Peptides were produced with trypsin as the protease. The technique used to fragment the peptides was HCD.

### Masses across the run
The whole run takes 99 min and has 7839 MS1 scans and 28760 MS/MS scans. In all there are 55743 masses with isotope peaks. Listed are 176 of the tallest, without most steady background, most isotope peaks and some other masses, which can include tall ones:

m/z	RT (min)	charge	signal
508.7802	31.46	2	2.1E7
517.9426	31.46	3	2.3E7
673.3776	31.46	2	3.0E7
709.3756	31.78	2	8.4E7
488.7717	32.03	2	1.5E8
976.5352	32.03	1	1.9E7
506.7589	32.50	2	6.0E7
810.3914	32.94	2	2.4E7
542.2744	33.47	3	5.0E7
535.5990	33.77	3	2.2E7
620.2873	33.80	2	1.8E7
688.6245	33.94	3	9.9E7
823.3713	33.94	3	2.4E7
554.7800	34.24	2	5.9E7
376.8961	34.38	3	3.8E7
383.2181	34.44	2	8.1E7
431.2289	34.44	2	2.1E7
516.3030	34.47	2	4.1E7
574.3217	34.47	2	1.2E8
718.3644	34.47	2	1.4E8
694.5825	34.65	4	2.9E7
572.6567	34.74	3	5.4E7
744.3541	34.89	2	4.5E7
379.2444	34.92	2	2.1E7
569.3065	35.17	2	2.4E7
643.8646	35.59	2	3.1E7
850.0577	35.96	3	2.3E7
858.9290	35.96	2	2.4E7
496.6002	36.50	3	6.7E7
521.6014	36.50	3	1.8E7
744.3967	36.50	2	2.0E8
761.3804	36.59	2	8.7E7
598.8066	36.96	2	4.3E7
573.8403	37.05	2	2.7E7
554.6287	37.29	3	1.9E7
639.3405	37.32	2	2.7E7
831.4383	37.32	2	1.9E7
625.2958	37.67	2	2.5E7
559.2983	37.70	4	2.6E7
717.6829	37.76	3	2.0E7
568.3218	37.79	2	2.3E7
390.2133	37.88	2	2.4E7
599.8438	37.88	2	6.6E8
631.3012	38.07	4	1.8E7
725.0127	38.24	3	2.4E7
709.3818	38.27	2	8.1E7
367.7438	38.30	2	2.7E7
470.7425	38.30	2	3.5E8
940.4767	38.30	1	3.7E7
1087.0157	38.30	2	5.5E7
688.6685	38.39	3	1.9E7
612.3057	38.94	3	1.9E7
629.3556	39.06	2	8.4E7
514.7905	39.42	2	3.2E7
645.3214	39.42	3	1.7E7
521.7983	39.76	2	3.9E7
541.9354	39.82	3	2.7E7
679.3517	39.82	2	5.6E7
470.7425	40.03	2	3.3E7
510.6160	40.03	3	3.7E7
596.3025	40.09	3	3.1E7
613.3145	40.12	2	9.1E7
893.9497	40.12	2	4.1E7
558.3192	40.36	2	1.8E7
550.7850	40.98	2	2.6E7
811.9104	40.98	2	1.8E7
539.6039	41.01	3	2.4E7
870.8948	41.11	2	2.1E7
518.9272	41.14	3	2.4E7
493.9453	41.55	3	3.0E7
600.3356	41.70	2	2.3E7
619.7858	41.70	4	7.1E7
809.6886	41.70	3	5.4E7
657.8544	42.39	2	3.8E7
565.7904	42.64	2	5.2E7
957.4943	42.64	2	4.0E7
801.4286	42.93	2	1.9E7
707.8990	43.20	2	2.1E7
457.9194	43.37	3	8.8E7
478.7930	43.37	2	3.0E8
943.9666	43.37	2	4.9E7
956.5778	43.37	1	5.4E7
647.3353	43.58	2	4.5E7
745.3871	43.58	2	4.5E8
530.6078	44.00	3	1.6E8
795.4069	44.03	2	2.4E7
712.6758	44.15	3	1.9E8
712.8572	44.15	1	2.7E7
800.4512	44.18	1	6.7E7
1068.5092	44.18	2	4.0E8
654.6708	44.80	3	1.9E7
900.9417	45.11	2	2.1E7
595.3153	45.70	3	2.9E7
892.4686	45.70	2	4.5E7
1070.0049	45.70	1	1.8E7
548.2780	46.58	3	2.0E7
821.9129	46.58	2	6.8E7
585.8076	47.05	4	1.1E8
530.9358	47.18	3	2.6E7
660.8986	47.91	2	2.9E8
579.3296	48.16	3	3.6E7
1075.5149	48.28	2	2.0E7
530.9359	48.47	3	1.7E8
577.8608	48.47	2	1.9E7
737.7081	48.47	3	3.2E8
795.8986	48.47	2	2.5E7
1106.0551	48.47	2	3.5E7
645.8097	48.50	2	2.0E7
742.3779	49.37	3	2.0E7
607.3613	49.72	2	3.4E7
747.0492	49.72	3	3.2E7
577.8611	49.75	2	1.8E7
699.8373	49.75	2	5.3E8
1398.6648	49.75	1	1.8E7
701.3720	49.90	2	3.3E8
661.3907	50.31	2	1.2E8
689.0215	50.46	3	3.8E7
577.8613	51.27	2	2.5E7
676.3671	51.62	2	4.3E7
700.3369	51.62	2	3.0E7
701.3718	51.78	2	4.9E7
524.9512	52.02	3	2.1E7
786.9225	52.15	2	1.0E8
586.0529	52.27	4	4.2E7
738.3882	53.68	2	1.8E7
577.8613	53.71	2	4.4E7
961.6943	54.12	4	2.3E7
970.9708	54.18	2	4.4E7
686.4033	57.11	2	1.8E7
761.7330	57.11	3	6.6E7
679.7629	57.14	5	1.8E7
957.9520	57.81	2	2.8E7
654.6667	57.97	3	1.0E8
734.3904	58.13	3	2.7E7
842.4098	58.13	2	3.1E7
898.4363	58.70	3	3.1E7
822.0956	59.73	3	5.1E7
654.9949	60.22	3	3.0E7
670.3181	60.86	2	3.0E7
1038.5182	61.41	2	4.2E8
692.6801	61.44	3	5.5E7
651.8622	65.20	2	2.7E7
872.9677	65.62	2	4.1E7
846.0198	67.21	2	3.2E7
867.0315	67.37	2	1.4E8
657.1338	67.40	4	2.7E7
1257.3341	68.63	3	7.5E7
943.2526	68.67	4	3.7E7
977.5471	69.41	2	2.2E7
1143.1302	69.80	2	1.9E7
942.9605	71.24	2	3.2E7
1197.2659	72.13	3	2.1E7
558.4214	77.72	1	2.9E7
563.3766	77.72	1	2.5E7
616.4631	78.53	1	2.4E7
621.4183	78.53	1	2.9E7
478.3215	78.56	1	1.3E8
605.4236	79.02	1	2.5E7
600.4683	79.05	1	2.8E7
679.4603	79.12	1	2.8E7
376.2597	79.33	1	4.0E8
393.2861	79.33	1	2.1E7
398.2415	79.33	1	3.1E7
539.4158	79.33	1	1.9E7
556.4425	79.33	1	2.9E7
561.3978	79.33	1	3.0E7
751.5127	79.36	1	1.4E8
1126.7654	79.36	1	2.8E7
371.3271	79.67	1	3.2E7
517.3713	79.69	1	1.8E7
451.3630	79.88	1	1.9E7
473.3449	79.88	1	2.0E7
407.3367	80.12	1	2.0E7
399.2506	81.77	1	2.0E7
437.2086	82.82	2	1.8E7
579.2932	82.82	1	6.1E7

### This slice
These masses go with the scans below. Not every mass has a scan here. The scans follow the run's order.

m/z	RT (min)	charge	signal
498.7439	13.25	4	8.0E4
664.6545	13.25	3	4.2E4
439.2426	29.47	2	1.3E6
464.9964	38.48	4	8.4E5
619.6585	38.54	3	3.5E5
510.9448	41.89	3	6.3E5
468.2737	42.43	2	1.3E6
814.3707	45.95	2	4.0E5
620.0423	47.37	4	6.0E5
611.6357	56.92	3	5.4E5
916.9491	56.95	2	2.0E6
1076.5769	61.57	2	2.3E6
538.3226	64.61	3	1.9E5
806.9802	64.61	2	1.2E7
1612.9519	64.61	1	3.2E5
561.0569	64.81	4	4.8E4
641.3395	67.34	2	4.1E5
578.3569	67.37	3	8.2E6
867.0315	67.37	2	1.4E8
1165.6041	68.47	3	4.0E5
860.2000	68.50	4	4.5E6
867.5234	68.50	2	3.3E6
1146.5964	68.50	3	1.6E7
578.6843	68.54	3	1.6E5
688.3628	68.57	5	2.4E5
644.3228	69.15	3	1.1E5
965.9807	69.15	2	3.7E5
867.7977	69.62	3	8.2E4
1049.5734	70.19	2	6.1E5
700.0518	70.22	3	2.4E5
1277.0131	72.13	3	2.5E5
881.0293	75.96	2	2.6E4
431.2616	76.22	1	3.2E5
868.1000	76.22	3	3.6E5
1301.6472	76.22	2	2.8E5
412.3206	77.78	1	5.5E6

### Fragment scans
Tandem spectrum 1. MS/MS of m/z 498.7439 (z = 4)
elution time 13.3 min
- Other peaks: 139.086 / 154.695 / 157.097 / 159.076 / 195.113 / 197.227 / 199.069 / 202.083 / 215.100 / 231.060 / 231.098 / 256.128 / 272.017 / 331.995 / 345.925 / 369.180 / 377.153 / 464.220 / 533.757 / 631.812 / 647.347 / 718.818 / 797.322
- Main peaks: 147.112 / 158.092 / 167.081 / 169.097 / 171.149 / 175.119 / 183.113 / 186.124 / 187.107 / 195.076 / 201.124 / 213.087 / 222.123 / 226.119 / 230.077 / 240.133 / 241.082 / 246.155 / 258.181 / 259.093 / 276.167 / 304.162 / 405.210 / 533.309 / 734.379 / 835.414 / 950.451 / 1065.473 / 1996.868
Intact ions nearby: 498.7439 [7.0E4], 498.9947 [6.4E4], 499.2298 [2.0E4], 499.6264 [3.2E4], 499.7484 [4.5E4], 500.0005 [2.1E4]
Call: VEKEENVVDDTSNKTER - 99%
Peak identities: 175.119 y1 | 201.124 a2 | 533.309 y4 | 734.379 y6 | 405.210 y3 | 158.092 y1-NH3 | 950.451 y8 | 1065.473 y9 | 304.162 y2 | 647.347 y5

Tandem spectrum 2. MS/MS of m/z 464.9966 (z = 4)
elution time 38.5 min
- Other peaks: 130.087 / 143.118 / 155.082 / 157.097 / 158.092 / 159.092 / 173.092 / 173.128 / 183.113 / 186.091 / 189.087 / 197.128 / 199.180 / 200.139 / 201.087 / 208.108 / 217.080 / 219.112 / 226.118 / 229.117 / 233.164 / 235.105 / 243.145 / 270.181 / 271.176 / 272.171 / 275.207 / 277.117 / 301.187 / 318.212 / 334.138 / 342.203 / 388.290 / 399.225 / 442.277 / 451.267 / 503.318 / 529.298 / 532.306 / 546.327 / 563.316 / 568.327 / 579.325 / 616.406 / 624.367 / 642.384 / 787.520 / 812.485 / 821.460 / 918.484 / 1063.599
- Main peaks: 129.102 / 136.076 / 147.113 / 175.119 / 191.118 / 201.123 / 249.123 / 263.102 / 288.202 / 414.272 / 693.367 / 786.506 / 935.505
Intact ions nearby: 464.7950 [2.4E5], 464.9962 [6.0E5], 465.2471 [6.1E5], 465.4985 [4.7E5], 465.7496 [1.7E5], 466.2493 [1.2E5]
Call: FEAFDLAKNKNQYLR - 99%
Peak identities: 175.119 y1 | 136.076 imm Y | 249.123 a2 | 935.505 y7 | 288.202 y2 | 693.367 y5 | 821.460 y6 | 451.267 y3 | 579.325 y4 | 271.176 y2-NH3 | 277.117 b2 | 334.138 int(AFD) | 1063.599 y8 | 158.092 y1-NH3 | 918.484 y7-NH3 | 442.277 int(AKNK) | 624.367 y10²⁺ | 532.306 y8²⁺

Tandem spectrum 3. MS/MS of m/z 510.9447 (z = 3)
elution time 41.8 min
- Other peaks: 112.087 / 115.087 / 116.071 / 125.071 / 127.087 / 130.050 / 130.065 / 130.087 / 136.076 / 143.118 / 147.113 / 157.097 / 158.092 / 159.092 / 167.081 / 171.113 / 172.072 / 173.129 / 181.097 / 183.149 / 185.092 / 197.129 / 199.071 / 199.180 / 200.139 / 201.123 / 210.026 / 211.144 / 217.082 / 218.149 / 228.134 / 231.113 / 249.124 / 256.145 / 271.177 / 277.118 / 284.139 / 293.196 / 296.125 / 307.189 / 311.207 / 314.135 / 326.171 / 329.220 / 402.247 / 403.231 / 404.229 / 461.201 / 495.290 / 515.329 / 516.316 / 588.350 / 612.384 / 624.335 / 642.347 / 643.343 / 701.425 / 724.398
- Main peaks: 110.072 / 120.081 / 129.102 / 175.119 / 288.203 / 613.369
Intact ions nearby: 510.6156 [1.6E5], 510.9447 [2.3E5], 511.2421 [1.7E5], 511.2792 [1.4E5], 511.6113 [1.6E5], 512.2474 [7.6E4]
Call: KSLPSEFEPIN(+0.98)LR - 99%
Peak identities: 120.081 imm F | 288.203 y2 | 613.369 y5 | 175.119 y1 | 183.149 int(LP-CO) | 314.135 int(PSE) | 642.347 b6 | 296.125 int(PSE-H2O) | 185.092 int(PS) | 173.129 int(SL-CO) | 403.231 y3 | 277.118 int(EF) | 326.171 int(PIN(+0.98)) | 201.123 int(SL) | 167.081 int(PS-H2O) | 158.092 y1-NH3 | 211.144 int(LP) | 461.201 int(PSEF) | 249.124 int(EF-CO) | 307.189 y5²⁺ | 624.335 b6-H2O | 516.316 y4 | 271.177 y2-NH3 | 199.071 int(SE-H2O) | 329.220 b3 | 311.207 b3-H2O | 217.082 int(SE) | 724.398 y6-H2O | 495.290 b5-H2O | 157.097 int(PS-CO) | 112.087 imm R-NH3

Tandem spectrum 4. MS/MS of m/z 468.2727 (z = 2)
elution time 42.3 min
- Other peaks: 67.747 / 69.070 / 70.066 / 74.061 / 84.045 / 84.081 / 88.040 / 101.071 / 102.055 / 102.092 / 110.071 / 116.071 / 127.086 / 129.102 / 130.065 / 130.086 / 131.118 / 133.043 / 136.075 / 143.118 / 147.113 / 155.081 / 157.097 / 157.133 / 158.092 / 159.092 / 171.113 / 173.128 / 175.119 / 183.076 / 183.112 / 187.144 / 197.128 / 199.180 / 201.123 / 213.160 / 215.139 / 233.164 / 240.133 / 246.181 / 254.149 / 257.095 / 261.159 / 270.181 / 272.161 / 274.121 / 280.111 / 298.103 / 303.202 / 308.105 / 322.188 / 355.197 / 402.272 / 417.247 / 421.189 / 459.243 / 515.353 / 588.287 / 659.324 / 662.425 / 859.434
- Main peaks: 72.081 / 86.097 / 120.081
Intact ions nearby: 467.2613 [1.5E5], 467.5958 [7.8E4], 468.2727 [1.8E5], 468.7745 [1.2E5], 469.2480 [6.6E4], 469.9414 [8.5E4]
Call: IC(+57.02)FLVGVK - 99%
Peak identities: 86.097 imm L/I | 72.081 imm V | 120.081 imm F | 129.102 y1-H2O | 84.081 imm K-NH3 | 147.113 y1 | 303.202 y3 | 308.105 int(C(+57.02)F) | 421.189 b3 | 130.086 y1-NH3 | 402.272 y4 | 280.111 int(C(+57.02)F-CO) | 261.159 int(FL) | 233.164 int(FL-CO) | 133.043 imm C(cam) | 662.425 y6 | 274.121 b2 | 515.353 y5 | 246.181 y2 | 417.247 int(FLVG) | 213.160 int(LV)
Likely also present: VGLTGLTVAEHFR/3 at m/z 467.26, with 157.097 b2 | 175.119 y1 | 270.181 b3 | 322.188 y2 | 459.243 y3 | 588.287 y4 | 659.324 y5 | 859.434 y7

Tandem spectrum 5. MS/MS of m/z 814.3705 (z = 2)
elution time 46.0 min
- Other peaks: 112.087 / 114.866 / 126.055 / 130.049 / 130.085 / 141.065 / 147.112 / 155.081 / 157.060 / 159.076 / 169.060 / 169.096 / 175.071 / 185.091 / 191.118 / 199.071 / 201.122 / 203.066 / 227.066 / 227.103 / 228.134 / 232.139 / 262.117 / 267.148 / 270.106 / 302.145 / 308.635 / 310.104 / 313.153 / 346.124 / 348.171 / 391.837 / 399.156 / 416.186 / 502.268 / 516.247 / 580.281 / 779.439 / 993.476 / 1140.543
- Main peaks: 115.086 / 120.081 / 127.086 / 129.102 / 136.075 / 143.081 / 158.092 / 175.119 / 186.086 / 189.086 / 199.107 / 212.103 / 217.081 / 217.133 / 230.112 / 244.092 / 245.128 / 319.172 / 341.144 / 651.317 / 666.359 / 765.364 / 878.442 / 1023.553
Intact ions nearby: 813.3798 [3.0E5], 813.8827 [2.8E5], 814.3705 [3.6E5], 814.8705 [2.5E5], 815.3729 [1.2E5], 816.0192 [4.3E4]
Call: AASEEFDLNAFNSGR - 99%
Peak identities: 120.081 imm F | 175.119 y1 | 115.086 a2 | 143.081 b2 | 158.092 y1-NH3 | 765.364 y7 | 212.103 b3-H2O | 319.172 y3 | 651.317 y6 | 341.144 b4-H2O | 230.112 b3 | 878.442 y8 | 112.087 imm R-NH3 | 993.476 y9 | 1140.543 y10 | 580.281 y5 | 302.145 y3-NH3 | 346.124 int(SEE) | 416.186 y4-NH3 | 232.139 y2

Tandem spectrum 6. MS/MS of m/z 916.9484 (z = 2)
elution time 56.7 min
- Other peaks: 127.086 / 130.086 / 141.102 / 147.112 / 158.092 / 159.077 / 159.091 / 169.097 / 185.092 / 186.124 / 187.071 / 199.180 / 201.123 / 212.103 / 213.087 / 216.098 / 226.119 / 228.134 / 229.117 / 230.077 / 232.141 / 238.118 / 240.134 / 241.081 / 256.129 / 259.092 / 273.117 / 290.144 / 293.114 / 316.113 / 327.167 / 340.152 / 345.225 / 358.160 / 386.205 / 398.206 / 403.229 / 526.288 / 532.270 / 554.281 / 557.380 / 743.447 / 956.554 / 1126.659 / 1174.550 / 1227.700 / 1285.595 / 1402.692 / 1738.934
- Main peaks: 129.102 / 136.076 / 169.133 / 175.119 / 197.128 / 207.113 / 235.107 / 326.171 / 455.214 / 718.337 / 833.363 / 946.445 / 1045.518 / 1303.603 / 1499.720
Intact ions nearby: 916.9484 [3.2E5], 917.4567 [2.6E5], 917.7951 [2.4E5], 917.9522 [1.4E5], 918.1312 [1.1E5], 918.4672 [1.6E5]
Call: AYVPVEEVLDGEEIDR - 99%
Peak identities: 207.113 a2 | 169.133 int(VP-CO) | 718.337 y6 | 136.076 imm Y | 175.119 y1 | 235.107 b2 | 197.128 int(VP) | 1499.720 y13 | 455.214 int(PVEE) | 326.171 int(PVE) | 1303.603 y11 | 946.445 y8 | 1045.518 y9 | 833.363 y7 | 1174.550 y10 | 532.270 y4 | 229.117 int(VE) | 403.229 y3 | 259.092 int(EE) | 201.123 int(VE-CO) | 554.281 int(PVEEV) | 358.160 int(VEE) | 158.092 y1-NH3 | 241.081 int(EE-H2O) | 340.152 int(VEE-H2O) | 1285.595 y11-H2O | 273.117 y2-NH3 | 290.144 y2 | 386.205 y3-NH3 | 316.113 int(GEE)
Likely also present: ADNDQAPSAAAPASQQTGLNVGELVIGR/3 at m/z 917.46, with 187.071 b2 | 232.141 y2 | 345.225 y3 | 557.380 y5 | 956.554 y9 | 1126.659 y11 | 1227.700 y12 | 1738.934 y17

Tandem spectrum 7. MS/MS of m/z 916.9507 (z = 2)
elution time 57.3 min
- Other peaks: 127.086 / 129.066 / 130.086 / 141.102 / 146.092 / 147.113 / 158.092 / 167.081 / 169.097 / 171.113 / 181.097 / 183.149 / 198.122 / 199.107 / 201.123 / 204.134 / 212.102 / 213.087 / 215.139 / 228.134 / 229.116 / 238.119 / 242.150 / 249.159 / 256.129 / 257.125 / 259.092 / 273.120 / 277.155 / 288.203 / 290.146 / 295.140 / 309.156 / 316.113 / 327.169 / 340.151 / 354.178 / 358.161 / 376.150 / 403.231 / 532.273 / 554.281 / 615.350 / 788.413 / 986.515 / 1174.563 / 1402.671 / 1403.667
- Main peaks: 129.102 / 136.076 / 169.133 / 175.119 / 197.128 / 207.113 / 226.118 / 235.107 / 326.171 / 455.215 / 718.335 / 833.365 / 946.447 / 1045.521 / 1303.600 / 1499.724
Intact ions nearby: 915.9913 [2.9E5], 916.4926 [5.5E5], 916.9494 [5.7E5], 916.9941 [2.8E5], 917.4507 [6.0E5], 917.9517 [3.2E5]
The same precursor as scan 6. The peaks in common include scan 6's y4, y6, y7, y8, y9, y10, y11 and y13.
Call: AYVPVEEVLDGEEIDR - 99%
Peak identities: 207.113 a2 | 169.133 int(VP-CO) | 235.107 b2 | 718.335 y6 | 136.076 imm Y | 175.119 y1 | 197.128 int(VP) | 1499.724 y13 | 326.171 int(PVE) | 946.447 y8 | 455.215 int(PVEE) | 833.365 y7 | 1303.600 y11 | 1045.521 y9 | 1174.563 y10 | 532.273 y4 | 358.161 int(VEE) | 229.116 int(VE) | 403.231 y3 | 259.092 int(EE) | 554.281 int(PVEEV) | 158.092 y1-NH3 | 1403.667 y12 iso1 | 1402.671 y12 | 201.123 int(VE-CO) | 316.113 int(GEE) | 340.151 int(VEE-H2O) | 290.146 y2 | 273.120 y2-NH3

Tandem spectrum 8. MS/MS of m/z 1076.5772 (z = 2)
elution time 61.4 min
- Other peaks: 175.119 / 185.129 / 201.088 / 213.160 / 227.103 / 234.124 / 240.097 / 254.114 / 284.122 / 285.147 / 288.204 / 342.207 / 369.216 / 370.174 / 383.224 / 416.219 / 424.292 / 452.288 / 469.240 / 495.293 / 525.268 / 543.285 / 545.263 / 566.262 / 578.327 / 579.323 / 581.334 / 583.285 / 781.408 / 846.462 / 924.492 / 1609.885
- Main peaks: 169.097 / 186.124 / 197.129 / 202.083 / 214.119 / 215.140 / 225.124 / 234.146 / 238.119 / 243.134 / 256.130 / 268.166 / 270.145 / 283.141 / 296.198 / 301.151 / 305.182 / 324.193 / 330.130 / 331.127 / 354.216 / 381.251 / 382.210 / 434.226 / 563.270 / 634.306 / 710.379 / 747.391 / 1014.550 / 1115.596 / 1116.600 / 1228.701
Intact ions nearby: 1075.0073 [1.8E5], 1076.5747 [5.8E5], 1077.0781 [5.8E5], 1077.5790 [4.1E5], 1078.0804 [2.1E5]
Call: ELVNSPANVLTPAVLAEEASK - 99%
Peak identities: 215.140 a2 | 283.141 int(PAN) | 243.134 b2 | 1014.550 y10 | 169.097 int(PA) | 202.083 int(NS) | 382.210 int(PANV) | 268.166 int(PAV) | 214.119 int(VN) | 747.391 y7 | 634.306 y6 | 234.146 y2 | 186.124 int(VN-CO) | 1116.600 y11 iso1 | 381.251 int(PAVL) | 563.270 y5 | 1115.596 y11 | 225.124 b2-H2O | 434.226 y4 | 324.193 b3-H2O | 305.182 y3 | 301.151 int(VNS) | 270.145 int(TPA) | 256.130 int(SPA) | 238.119 int(SPA-H2O) | 330.130 int(AEE) | 201.088 int(AE) | 370.174 int(NSPA) | 525.268 b5-H2O | 452.288 int(PAVLA) | 846.462 y8 | 369.216 int(TPAV) | 342.207 b3 | 416.219 y4-H2O | 1609.885 y16 | 213.160 int(LV) | 545.263 y5-H2O | 495.293 int(PANVL) | 581.334 int(PAVLAE) | 924.492 b9 | 543.285 b5 | 185.129 int(LA)

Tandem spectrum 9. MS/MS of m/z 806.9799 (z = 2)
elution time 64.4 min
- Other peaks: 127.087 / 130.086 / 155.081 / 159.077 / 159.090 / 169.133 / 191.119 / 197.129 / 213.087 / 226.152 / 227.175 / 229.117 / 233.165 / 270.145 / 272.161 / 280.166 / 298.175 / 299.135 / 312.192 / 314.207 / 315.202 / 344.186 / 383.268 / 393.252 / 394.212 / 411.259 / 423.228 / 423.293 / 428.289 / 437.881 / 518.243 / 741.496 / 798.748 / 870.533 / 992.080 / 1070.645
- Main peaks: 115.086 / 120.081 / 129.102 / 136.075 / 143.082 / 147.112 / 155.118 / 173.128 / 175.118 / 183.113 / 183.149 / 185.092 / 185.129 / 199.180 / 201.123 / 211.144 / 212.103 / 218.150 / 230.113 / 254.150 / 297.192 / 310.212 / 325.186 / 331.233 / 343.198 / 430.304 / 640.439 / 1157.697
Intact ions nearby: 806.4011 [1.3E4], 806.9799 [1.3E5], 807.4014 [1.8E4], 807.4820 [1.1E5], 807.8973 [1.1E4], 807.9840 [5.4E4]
Call: AASILSSLETPIVLAK - 99%
Peak identities: 212.103 b3-H2O | 230.113 b3 | 325.186 b4-H2O | 201.123 y2-NH3 | 310.212 int(PIV) | 129.102 y1-H2O | 143.082 b2 | 331.233 y3 | 640.439 y6 | 254.150 int(ASI-H2O) | 218.150 y2 | 430.304 y4 | 343.198 b4 | 147.112 y1 | 115.086 a2 | 315.202 a4 | 741.496 y7 | 130.086 y1-NH3 | 312.192 int(TPI) | 423.293 int(PIVL) | 411.259 int(TPIV) | 1070.645 y10 | 314.207 y3-NH3 | 272.161 int(ASI) | 870.533 y8

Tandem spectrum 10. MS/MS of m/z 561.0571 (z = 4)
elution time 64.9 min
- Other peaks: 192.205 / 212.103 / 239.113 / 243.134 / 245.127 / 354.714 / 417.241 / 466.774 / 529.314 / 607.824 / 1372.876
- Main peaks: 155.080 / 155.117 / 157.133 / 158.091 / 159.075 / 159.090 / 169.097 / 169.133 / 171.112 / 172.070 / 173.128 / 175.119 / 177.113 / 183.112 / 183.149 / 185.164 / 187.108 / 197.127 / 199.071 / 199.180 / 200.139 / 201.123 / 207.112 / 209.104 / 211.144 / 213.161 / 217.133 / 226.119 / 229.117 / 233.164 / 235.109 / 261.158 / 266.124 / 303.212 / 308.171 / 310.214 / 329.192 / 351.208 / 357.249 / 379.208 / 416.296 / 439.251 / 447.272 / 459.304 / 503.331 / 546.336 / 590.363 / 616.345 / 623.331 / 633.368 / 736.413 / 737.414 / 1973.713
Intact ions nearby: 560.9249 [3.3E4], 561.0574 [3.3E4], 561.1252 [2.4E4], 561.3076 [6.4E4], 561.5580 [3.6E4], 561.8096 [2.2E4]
Call: LGHAPFIPLVEESAFSSLK(+43.01)R - 90%
Peak identities: 175.119 y1 | 379.208 b4 | 308.171 b3 | 633.368 y5 | 623.331 b6 | 158.091 y1-NH3 | 736.413 b7 | 546.336 y4 | 329.192 y2-NH3 | 266.124 int(GHA) | 171.112 b2 | 459.304 y3 | 616.345 y5-NH3 | 310.214 int(PLV) | 417.241 b8²⁺ | 529.314 y4-NH3

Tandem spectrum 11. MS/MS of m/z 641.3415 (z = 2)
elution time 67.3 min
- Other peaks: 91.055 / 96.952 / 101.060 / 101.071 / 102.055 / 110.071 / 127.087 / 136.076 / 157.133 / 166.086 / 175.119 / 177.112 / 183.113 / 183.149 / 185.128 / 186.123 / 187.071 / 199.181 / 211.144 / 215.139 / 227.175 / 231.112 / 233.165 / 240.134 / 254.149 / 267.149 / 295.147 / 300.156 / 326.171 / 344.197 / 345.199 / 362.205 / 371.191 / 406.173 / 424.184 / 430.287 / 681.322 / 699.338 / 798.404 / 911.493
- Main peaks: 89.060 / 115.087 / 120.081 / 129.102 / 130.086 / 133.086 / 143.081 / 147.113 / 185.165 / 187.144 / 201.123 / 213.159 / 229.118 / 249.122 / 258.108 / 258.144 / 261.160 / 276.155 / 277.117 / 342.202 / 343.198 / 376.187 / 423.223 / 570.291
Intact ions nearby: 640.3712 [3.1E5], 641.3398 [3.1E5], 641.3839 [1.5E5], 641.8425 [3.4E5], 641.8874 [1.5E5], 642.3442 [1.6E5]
Call: AADLLVEFFEK - 99%
Peak identities: 258.108 b3 | 120.081 imm F | 143.081 b2 | 115.087 a2 | 229.118 int(DL) | 201.123 int(DL-CO) | 129.102 y1-H2O | 277.117 int(EF) | 147.113 y1 | 423.223 y3 | 258.144 y2-H2O | 342.202 int(DLL) | 570.291 y4 | 213.159 int(LV) | 276.155 y2 | 249.122 int(EF-CO) | 130.086 y1-NH3 | 343.198 a4 | 376.187 int(VEF) | 185.165 int(LV-CO) | 798.404 y6 | 227.175 int(LL) | 300.156 int(ADL) | 699.338 y5 | 199.181 int(LL-CO) | 371.191 b4 | 102.055 imm E | 911.493 y7 | 424.184 int(EFF) | 187.071 int(AD) | 681.322 y5-H2O | 406.173 int(EFF-H2O)

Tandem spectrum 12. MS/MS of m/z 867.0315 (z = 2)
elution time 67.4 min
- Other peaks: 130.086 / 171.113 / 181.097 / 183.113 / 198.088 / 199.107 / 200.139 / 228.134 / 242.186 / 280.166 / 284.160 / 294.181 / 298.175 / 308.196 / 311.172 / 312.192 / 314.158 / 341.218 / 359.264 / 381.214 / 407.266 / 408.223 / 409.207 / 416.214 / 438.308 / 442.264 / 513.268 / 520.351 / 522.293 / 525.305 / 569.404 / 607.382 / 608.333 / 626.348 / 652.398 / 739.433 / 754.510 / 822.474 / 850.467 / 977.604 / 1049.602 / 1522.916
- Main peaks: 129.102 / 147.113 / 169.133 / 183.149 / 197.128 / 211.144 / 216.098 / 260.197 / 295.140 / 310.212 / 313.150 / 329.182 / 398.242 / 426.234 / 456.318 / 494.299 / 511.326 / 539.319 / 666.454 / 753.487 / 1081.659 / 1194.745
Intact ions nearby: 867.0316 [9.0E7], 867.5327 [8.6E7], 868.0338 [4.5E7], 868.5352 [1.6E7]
Call: LPTNILSQISPLPVLK - 99%
Peak identities: 456.318 y4 | 426.234 b4 | 313.150 int(PTN) | 260.197 y2 | 197.128 int(PV) | 211.144 b2 | 666.454 y6 | 216.098 int(TN) | 183.149 a2 | 169.133 int(PV-CO) | 398.242 a4 | 511.326 a5 | 310.212 int(LPV) | 539.319 b5 | 753.487 y7 | 1081.659 y10 | 1194.745 y11 | 329.182 int(TNI) | 129.102 y1-H2O | 147.113 y1 | 295.140 int(PTN-H2O) | 409.207 b4-NH3 | 200.139 int(NI-CO) | 199.107 int(PT) | 130.086 y1-NH3 | 311.172 int(TNI-H2O) | 408.223 b4-H2O | 407.266 int(PLPV) | 522.293 b5-NH3 | 242.186 y2-H2O | 171.113 int(PT-CO) | 181.097 int(PT-H2O) | 228.134 int(NI) | 312.192 b3 | 626.348 int(PTNILS) | 298.175 int(ISP) | 280.166 int(ISP-H2O) | 1049.602 b10-H2O | 442.264 int(TNIL) | 308.196 int(PLP) | 850.467 b8-NH3 | 977.604 y9-NH3 | 652.398 b6 | 416.214 int(SQIS) | 520.351 int(PLPVL) | 569.404 y5 | 294.181 b3-H2O | 198.088 int(TN-H2O) | 1522.916 y14 | 341.218 int(NIL) | 359.264 y3 | 739.433 b7 | 438.308 y4-H2O

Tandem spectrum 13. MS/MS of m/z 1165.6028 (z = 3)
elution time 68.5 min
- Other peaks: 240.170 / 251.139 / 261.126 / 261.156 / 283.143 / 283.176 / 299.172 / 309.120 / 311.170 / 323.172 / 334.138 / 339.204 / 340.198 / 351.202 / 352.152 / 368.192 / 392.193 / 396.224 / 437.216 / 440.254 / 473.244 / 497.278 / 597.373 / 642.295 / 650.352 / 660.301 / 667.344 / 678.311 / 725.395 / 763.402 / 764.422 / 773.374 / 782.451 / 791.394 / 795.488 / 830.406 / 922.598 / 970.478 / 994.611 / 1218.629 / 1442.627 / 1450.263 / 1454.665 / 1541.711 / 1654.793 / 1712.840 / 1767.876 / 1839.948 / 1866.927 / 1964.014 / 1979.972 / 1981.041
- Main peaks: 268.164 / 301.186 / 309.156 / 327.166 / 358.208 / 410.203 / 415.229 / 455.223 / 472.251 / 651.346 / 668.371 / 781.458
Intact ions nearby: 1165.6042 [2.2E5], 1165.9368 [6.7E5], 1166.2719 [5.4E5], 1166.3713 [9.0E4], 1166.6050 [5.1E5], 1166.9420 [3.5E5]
Call: (+57.02)-LPAGTTSYLVNQDDEEDLRLVDLVIPVNGPGK - 40% or none of these - 60%
Peak identities: 668.371 y7 | 358.208 y4 | 301.186 y3 | 472.251 y5 | 651.346 y7-NH3 | 455.223 y5-NH3 | 268.164 b2 | 327.166 int(PAGT) | 781.458 y8 | 368.192 int(PVNG) | 240.170 a2 | 283.176 y3-H2O | 311.170 int(PVN) | 339.204 b3 | 667.344 b7-H2O | 830.406 b8-H2O | 334.138 int(TSY-H2O) | 340.198 y4-H2O | 764.422 y8-NH3 | 352.152 int(TSY) | 795.488 y15²⁺ | 396.224 b4

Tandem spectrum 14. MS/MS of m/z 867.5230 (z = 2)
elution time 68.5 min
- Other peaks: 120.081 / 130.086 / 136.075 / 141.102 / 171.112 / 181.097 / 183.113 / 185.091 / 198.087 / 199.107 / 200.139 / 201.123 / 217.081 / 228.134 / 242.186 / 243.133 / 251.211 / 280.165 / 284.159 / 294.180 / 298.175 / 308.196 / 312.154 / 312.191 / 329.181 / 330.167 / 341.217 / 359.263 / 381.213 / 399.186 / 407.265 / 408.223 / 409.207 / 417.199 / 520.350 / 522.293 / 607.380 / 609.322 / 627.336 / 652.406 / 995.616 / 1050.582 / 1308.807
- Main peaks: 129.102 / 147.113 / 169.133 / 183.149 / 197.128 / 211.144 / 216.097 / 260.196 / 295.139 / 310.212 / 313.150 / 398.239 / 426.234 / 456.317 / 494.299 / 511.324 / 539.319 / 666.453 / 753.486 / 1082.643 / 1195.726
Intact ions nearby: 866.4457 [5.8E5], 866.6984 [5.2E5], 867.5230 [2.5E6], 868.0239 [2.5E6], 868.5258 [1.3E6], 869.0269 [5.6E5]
Compared with scan 12, the neutral mass is about 0.98 Da heavier. Recurring here: scan 12's b5, b6, y1, y2, y3, y4, y6 and y7. Shifted by that mass: that scan's y10 to 1082.643, y11 to 1195.726.
Call: LPTNILSQ(+0.98)ISPLPVLK - 98%
Peak identities: 456.317 y4 | 426.234 b4 | 313.150 int(PTN) | 197.128 int(PV) | 260.196 y2 | 211.144 b2 | 183.149 a2 | 398.239 a4 | 169.133 int(PV-CO) | 511.324 a5 | 666.453 y6 | 129.102 y1-H2O | 310.212 int(LPV) | 539.319 b5 | 1082.643 y10 | 216.097 int(TN) | 147.113 y1 | 1195.726 y11 | 295.139 int(PTN-H2O) | 753.486 y7 | 199.107 int(PT) | 200.139 int(NI-CO) | 409.207 b4-NH3 | 407.265 int(PLPV) | 130.086 y1-NH3 | 408.223 b4-H2O | 242.186 y2-H2O | 228.134 int(NI) | 171.112 int(PT-CO) | 522.293 b5-NH3 | 181.097 int(PT-H2O) | 329.181 int(TNI) | 298.175 int(ISP) | 312.191 b3 | 312.154 int(LSQ(+0.98)-H2O) | 330.167 int(LSQ(+0.98)) | 294.180 b3-H2O | 995.616 y9 | 308.196 int(PLP) | 520.350 int(PLPVL) | 1050.582 b10-H2O | 341.217 int(NIL) | 183.113 int(LS-H2O) | 417.199 int(SQ(+0.98)IS) | 185.091 int(SP) | 201.123 int(LS) | 280.165 int(ISP-H2O) | 198.087 int(TN-H2O) | 1308.807 y12 | 217.081 int(SQ(+0.98)) | 243.133 int(Q(+0.98)I) | 652.406 b6 | 359.263 y3

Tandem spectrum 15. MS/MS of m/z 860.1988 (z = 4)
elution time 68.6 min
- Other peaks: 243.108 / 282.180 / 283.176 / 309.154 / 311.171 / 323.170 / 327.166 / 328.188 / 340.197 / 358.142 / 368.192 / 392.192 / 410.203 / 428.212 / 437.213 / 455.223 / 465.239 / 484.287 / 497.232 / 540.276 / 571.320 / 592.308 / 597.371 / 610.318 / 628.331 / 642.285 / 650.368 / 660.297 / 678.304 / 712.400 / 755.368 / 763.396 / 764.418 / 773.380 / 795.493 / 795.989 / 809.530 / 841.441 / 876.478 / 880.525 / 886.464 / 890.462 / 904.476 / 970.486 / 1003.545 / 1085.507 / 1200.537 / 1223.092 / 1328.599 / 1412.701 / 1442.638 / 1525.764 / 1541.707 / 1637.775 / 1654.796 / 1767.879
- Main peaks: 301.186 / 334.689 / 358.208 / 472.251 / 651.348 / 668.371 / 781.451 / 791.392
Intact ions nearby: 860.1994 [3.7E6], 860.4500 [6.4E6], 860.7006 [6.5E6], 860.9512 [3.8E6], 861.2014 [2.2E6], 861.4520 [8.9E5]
Call: LPAGTTSYLVNQDDEEDLRLVDLVIPVNGPGK - 90%
Peak identities: 668.371 y7 | 472.251 y5 | 358.208 y4 | 301.186 y3 | 791.392 b8 | 781.451 y8 | 651.348 y7-NH3 | 334.689 y7²⁺ | 455.223 y5-NH3 | 904.476 b9 | 773.380 b8-H2O | 368.192 int(PVNG) | 571.320 y6 | 327.166 int(PAGT) | 243.108 int(NQ) | 311.171 int(PVN) | 610.318 b7-H2O | 763.396 a8 | 283.176 y3-H2O | 1003.545 b10 | 340.197 y4-H2O | 1223.092 b22²⁺ | 886.464 b9-H2O | 428.212 int(PAGTT) | 328.188 int(LVD) | 880.525 y9 | 628.331 b7 | 484.287 int(RLVD) | 876.478 a9 | 795.989 y15²⁺ iso1 | 282.180 b3 | 795.493 y15²⁺

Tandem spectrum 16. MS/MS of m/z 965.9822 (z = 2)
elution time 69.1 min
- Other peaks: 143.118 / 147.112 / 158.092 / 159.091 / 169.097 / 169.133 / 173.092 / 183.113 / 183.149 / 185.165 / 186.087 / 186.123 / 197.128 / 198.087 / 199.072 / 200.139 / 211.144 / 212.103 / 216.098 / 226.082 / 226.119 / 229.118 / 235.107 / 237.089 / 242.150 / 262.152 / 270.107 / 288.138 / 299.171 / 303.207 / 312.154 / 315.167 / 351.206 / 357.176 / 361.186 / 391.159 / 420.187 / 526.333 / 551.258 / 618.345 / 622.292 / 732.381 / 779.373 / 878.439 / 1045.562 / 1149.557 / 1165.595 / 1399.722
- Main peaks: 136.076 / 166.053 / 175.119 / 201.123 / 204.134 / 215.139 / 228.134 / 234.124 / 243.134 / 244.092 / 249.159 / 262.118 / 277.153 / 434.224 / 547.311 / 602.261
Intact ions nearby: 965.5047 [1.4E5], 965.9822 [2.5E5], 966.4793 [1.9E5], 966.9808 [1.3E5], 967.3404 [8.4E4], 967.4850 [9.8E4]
Call: YLENFVQASFNALTEGK - 99%
Peak identities: 136.076 imm Y | 249.159 a2 | 204.134 y2 | 434.224 y4 | 277.153 b2 | 547.311 y5 | 315.167 y3-H2O | 357.176 int(LEN) | 391.159 int(ENF) | 732.381 y7 | 1165.595 y11 | 618.345 y6 | 361.186 int(NFV) | 299.171 int(VQA) | 147.112 y1 | 186.123 y2-H2O | 420.187 int(ASFN)

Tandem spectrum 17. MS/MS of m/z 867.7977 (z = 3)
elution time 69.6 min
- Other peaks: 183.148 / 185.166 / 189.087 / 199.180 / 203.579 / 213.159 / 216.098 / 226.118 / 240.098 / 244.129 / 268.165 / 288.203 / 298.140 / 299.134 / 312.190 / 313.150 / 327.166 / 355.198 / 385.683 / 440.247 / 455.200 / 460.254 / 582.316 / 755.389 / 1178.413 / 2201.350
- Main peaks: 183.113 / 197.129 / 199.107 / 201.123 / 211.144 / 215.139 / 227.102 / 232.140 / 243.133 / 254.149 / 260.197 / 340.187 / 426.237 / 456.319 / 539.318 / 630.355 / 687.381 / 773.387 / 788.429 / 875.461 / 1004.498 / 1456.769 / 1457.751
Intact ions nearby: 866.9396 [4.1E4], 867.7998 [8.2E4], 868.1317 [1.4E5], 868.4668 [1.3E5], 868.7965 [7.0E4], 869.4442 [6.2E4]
Call: VTAATLSELSTAPELLESTGGLLDGR - 90%
Peak identities: 232.140 y2 | 227.102 int(PE) | 340.187 int(PEL) | 875.461 y9 | 1004.498 y10 | 687.381 y7 | 199.107 int(PE-CO) | 254.149 b3-H2O | 201.123 b2 | 788.429 y8 | 183.113 b2-H2O | 426.237 b5-H2O | 1456.769 y14 | 243.133 int(EL) | 215.139 int(TL) | 630.355 y6 | 197.129 int(TL-H2O) | 539.318 b6-H2O | 755.389 b8-H2O | 460.254 y4 | 244.129 int(TAA) | 216.098 int(TGG) | 226.118 int(TAA-H2O) | 298.140 int(APE) | 582.316 int(PELLE) | 189.087 int(ST)

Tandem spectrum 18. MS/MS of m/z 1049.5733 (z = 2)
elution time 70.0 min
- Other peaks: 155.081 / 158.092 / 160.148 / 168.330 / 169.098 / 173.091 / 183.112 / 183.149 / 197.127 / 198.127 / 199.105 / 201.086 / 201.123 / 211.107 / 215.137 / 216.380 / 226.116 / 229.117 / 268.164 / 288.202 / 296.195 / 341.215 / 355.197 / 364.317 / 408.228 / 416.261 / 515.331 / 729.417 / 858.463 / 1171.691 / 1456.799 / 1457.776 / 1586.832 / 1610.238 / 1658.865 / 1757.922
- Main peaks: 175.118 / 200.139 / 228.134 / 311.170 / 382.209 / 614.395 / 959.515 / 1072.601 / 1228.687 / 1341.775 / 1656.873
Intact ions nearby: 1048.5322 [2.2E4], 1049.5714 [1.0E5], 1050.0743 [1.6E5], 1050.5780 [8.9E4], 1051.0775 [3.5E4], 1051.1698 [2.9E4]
Call: INITAEDLGVITEDVVQLR - 99%
Peak identities: 228.134 b2 | 1228.687 y11 | 614.395 y5 | 175.118 y1 | 1072.601 y9 | 200.139 a2 | 1341.775 y12 | 959.515 y8 | 1656.873 y15 | 1757.922 y16 | 288.202 y2 | 341.215 b3 | 215.137 int(IT) | 515.331 y4 | 1456.799 y13 | 197.127 int(IT-H2O) | 729.417 y6 | 173.091 int(TA) | 211.107 b2-NH3 | 858.463 y7 | 158.092 y1-NH3 | 229.117 int(DL) | 416.261 y3 | 155.081 int(TA-H2O) | 201.123 int(DL-CO) | 201.086 int(AE)

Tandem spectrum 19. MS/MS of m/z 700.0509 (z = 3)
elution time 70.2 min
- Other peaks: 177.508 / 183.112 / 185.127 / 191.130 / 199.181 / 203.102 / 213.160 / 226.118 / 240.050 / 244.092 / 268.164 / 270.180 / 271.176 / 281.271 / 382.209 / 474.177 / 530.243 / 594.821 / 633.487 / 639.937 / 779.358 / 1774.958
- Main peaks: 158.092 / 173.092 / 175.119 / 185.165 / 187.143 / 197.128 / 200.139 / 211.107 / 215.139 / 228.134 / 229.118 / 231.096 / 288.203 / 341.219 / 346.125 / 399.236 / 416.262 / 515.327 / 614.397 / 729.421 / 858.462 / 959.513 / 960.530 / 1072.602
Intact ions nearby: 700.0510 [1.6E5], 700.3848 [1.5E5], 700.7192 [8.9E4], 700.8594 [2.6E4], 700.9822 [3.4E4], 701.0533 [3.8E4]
Same neutral mass as scan 18, in a different charge state and at about the same time. The peaks in common include that scan's y2, y3, y4, y5, y6, y7, y8 and y9.
Call: INITAEDLGVITEDVVQLR - 99%
Peak identities: 959.513 y8 | 228.134 b2 | 729.421 y6 | 175.119 y1 | 614.397 y5 | 515.327 y4 | 858.462 y7 | 416.262 y3 | 185.165 int(VI-CO) | 1072.602 y9 | 215.139 int(IT) | 158.092 y1-NH3 | 197.128 int(IT-H2O) | 173.092 int(TA) | 187.143 int(IT-CO) | 288.203 y2 | 346.125 int(TED) | 341.219 b3 | 231.096 int(TE) | 211.107 b2-NH3 | 229.118 int(DL) | 200.139 a2 | 399.236 y3-NH3 | 203.102 int(TE-CO) | 213.160 int(VI) | 270.180 int(LGV) | 271.176 y2-NH3

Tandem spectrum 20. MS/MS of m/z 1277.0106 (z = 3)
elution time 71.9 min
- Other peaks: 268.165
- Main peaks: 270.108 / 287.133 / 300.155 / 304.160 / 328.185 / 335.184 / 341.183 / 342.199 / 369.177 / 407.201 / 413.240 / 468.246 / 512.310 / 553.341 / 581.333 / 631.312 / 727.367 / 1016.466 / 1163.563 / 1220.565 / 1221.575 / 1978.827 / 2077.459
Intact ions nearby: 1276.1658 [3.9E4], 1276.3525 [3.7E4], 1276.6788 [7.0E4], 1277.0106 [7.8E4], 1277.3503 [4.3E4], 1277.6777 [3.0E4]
Call: unidentified

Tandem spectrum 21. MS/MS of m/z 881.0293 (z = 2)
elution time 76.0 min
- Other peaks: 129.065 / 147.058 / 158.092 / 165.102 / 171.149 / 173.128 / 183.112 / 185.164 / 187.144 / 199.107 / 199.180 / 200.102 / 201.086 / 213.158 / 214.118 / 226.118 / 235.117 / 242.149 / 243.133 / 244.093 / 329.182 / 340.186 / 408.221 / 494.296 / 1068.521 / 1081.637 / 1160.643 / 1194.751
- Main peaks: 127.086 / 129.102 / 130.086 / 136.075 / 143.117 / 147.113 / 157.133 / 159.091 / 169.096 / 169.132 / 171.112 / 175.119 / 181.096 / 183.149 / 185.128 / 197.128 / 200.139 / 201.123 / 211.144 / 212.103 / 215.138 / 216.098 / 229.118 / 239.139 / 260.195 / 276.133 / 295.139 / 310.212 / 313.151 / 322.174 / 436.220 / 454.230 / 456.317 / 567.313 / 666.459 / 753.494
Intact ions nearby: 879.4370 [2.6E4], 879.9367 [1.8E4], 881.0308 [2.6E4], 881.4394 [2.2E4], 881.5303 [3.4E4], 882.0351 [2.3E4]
Against scan 12, this peptide measures about 28.00 Da heavier. The peaks in common include that scan's y1, y2, y4, y6, y7 and y11. Moved by the same mass: scan 12's b2 to 239.139, b3 to 340.186, b4 to 454.230, b5 to 567.313.
Call: (+27.99)-LPTNILSQISPLPVLK - 90%
Peak identities: 129.102 y1-H2O | 456.317 y4 | 260.195 y2 | 436.220 b4-H2O | 322.174 b3-H2O | 147.113 y1 | 295.139 int(PTN-H2O) | 130.086 y1-NH3 | 454.230 b4 | 313.151 int(PTN) | 666.459 y6 | 310.212 int(LPV) | 567.313 b5 | 211.144 a2 | 239.139 b2 | 753.494 y7 | 1194.751 y11 | 329.182 int(TNI) | 340.186 b3

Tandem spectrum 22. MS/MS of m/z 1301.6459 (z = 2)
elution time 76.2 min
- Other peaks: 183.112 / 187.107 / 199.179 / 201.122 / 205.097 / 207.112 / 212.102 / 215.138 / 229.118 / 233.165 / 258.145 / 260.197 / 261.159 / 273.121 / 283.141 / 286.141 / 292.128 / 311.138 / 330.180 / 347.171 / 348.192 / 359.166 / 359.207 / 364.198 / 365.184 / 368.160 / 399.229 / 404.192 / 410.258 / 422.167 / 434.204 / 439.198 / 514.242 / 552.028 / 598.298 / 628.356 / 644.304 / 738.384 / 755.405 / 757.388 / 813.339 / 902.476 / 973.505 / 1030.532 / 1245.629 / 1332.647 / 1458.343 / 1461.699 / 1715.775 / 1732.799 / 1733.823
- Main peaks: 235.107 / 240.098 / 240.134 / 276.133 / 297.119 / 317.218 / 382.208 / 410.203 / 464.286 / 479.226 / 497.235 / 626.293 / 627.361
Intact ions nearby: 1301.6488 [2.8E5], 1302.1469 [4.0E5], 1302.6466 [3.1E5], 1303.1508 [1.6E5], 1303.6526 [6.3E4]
Call: (-17.03)-QQGISFLIGDVESSQGAFQYFGLK - 99%
Peak identities: 382.208 a4 | 410.203 b4 | 479.226 b5-H2O | 297.119 b3 | 626.293 b6-H2O | 240.098 b2 | 464.286 y4 | 317.218 y3 | 497.235 b5 | 235.107 int(SF) | 240.134 int(GIS-H2O) | 276.133 int(FQ) | 644.304 b6 | 902.476 y7 | 368.160 int(YFG) | 757.388 b7 | 348.192 int(ISF) | 1030.532 y9 | 1732.799 y16 | 755.405 y6 | 207.112 int(SF-CO) | 258.145 int(GIS) | 1245.629 y11 | 201.122 int(IS) | 286.141 int(IGD) | 260.197 y2 | 738.384 y6-NH3 | 439.198 int(FQY) | 229.118 int(VE) | 212.102 a2 | 1332.647 y12 | 261.159 int(FL) | 973.505 y8 | 292.128 int(QY) | 183.112 int(IS-H2O) | 1461.699 y13 | 404.192 int(QGAF) | 330.180 int(ISF-H2O) | 347.171 int(AFQ) | 205.097 int(FG) | 311.138 int(YF) | 273.121 int(SQG) | 233.165 int(FL-CO) | 1715.775 y16-NH3

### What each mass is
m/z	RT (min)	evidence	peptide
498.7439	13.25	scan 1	VEKEENVVDDTSNKTER
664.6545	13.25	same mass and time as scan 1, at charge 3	VEKEENVVDDTSNKTER
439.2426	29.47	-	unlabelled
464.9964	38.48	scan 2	FEAFDLAKNKNQYLR
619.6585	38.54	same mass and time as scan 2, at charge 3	FEAFDLAKNKNQYLR
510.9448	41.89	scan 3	KSLPSEFEPIN(+0.98)LR
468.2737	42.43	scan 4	IC(+57.02)FLVGVK
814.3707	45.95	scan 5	AASEEFDLNAFNSGR
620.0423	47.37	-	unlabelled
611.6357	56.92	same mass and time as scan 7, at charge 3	AYVPVEEVLDGEEIDR
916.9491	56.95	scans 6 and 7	AYVPVEEVLDGEEIDR
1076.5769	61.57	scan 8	ELVNSPANVLTPAVLAEEASK
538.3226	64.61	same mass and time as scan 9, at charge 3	AASILSSLETPIVLAK
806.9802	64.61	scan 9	AASILSSLETPIVLAK
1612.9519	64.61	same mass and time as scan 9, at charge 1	AASILSSLETPIVLAK
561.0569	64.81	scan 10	LGHAPFIPLVEESAFSSLK(+43.01)R
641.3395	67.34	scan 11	AADLLVEFFEK
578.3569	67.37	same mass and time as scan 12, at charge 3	LPTNILSQISPLPVLK
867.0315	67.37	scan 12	LPTNILSQISPLPVLK
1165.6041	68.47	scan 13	(+57.02)-LPAGTTSYLVNQDDEEDLRLVDLVIPVNGPGK (only a guess)
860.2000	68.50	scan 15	LPAGTTSYLVNQDDEEDLRLVDLVIPVNGPGK
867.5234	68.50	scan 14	LPTNILSQ(+0.98)ISPLPVLK
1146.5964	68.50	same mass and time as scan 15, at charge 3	LPAGTTSYLVNQDDEEDLRLVDLVIPVNGPGK
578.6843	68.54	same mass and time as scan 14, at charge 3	LPTNILSQ(+0.98)ISPLPVLK
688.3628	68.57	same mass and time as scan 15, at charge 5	LPAGTTSYLVNQDDEEDLRLVDLVIPVNGPGK
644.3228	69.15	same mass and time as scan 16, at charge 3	YLENFVQASFNALTEGK
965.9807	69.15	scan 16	YLENFVQASFNALTEGK
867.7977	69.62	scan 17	VTAATLSELSTAPELLESTGGLLDGR
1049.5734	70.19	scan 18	INITAEDLGVITEDVVQLR
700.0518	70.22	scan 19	INITAEDLGVITEDVVQLR
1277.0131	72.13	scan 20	unlabelled
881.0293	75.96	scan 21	(+27.99)-LPTNILSQISPLPVLK
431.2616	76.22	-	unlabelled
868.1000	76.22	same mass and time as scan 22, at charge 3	(-17.03)-QQGISFLIGDVESSQGAFQYFGLK
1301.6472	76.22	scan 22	(-17.03)-QQGISFLIGDVESSQGAFQYFGLK
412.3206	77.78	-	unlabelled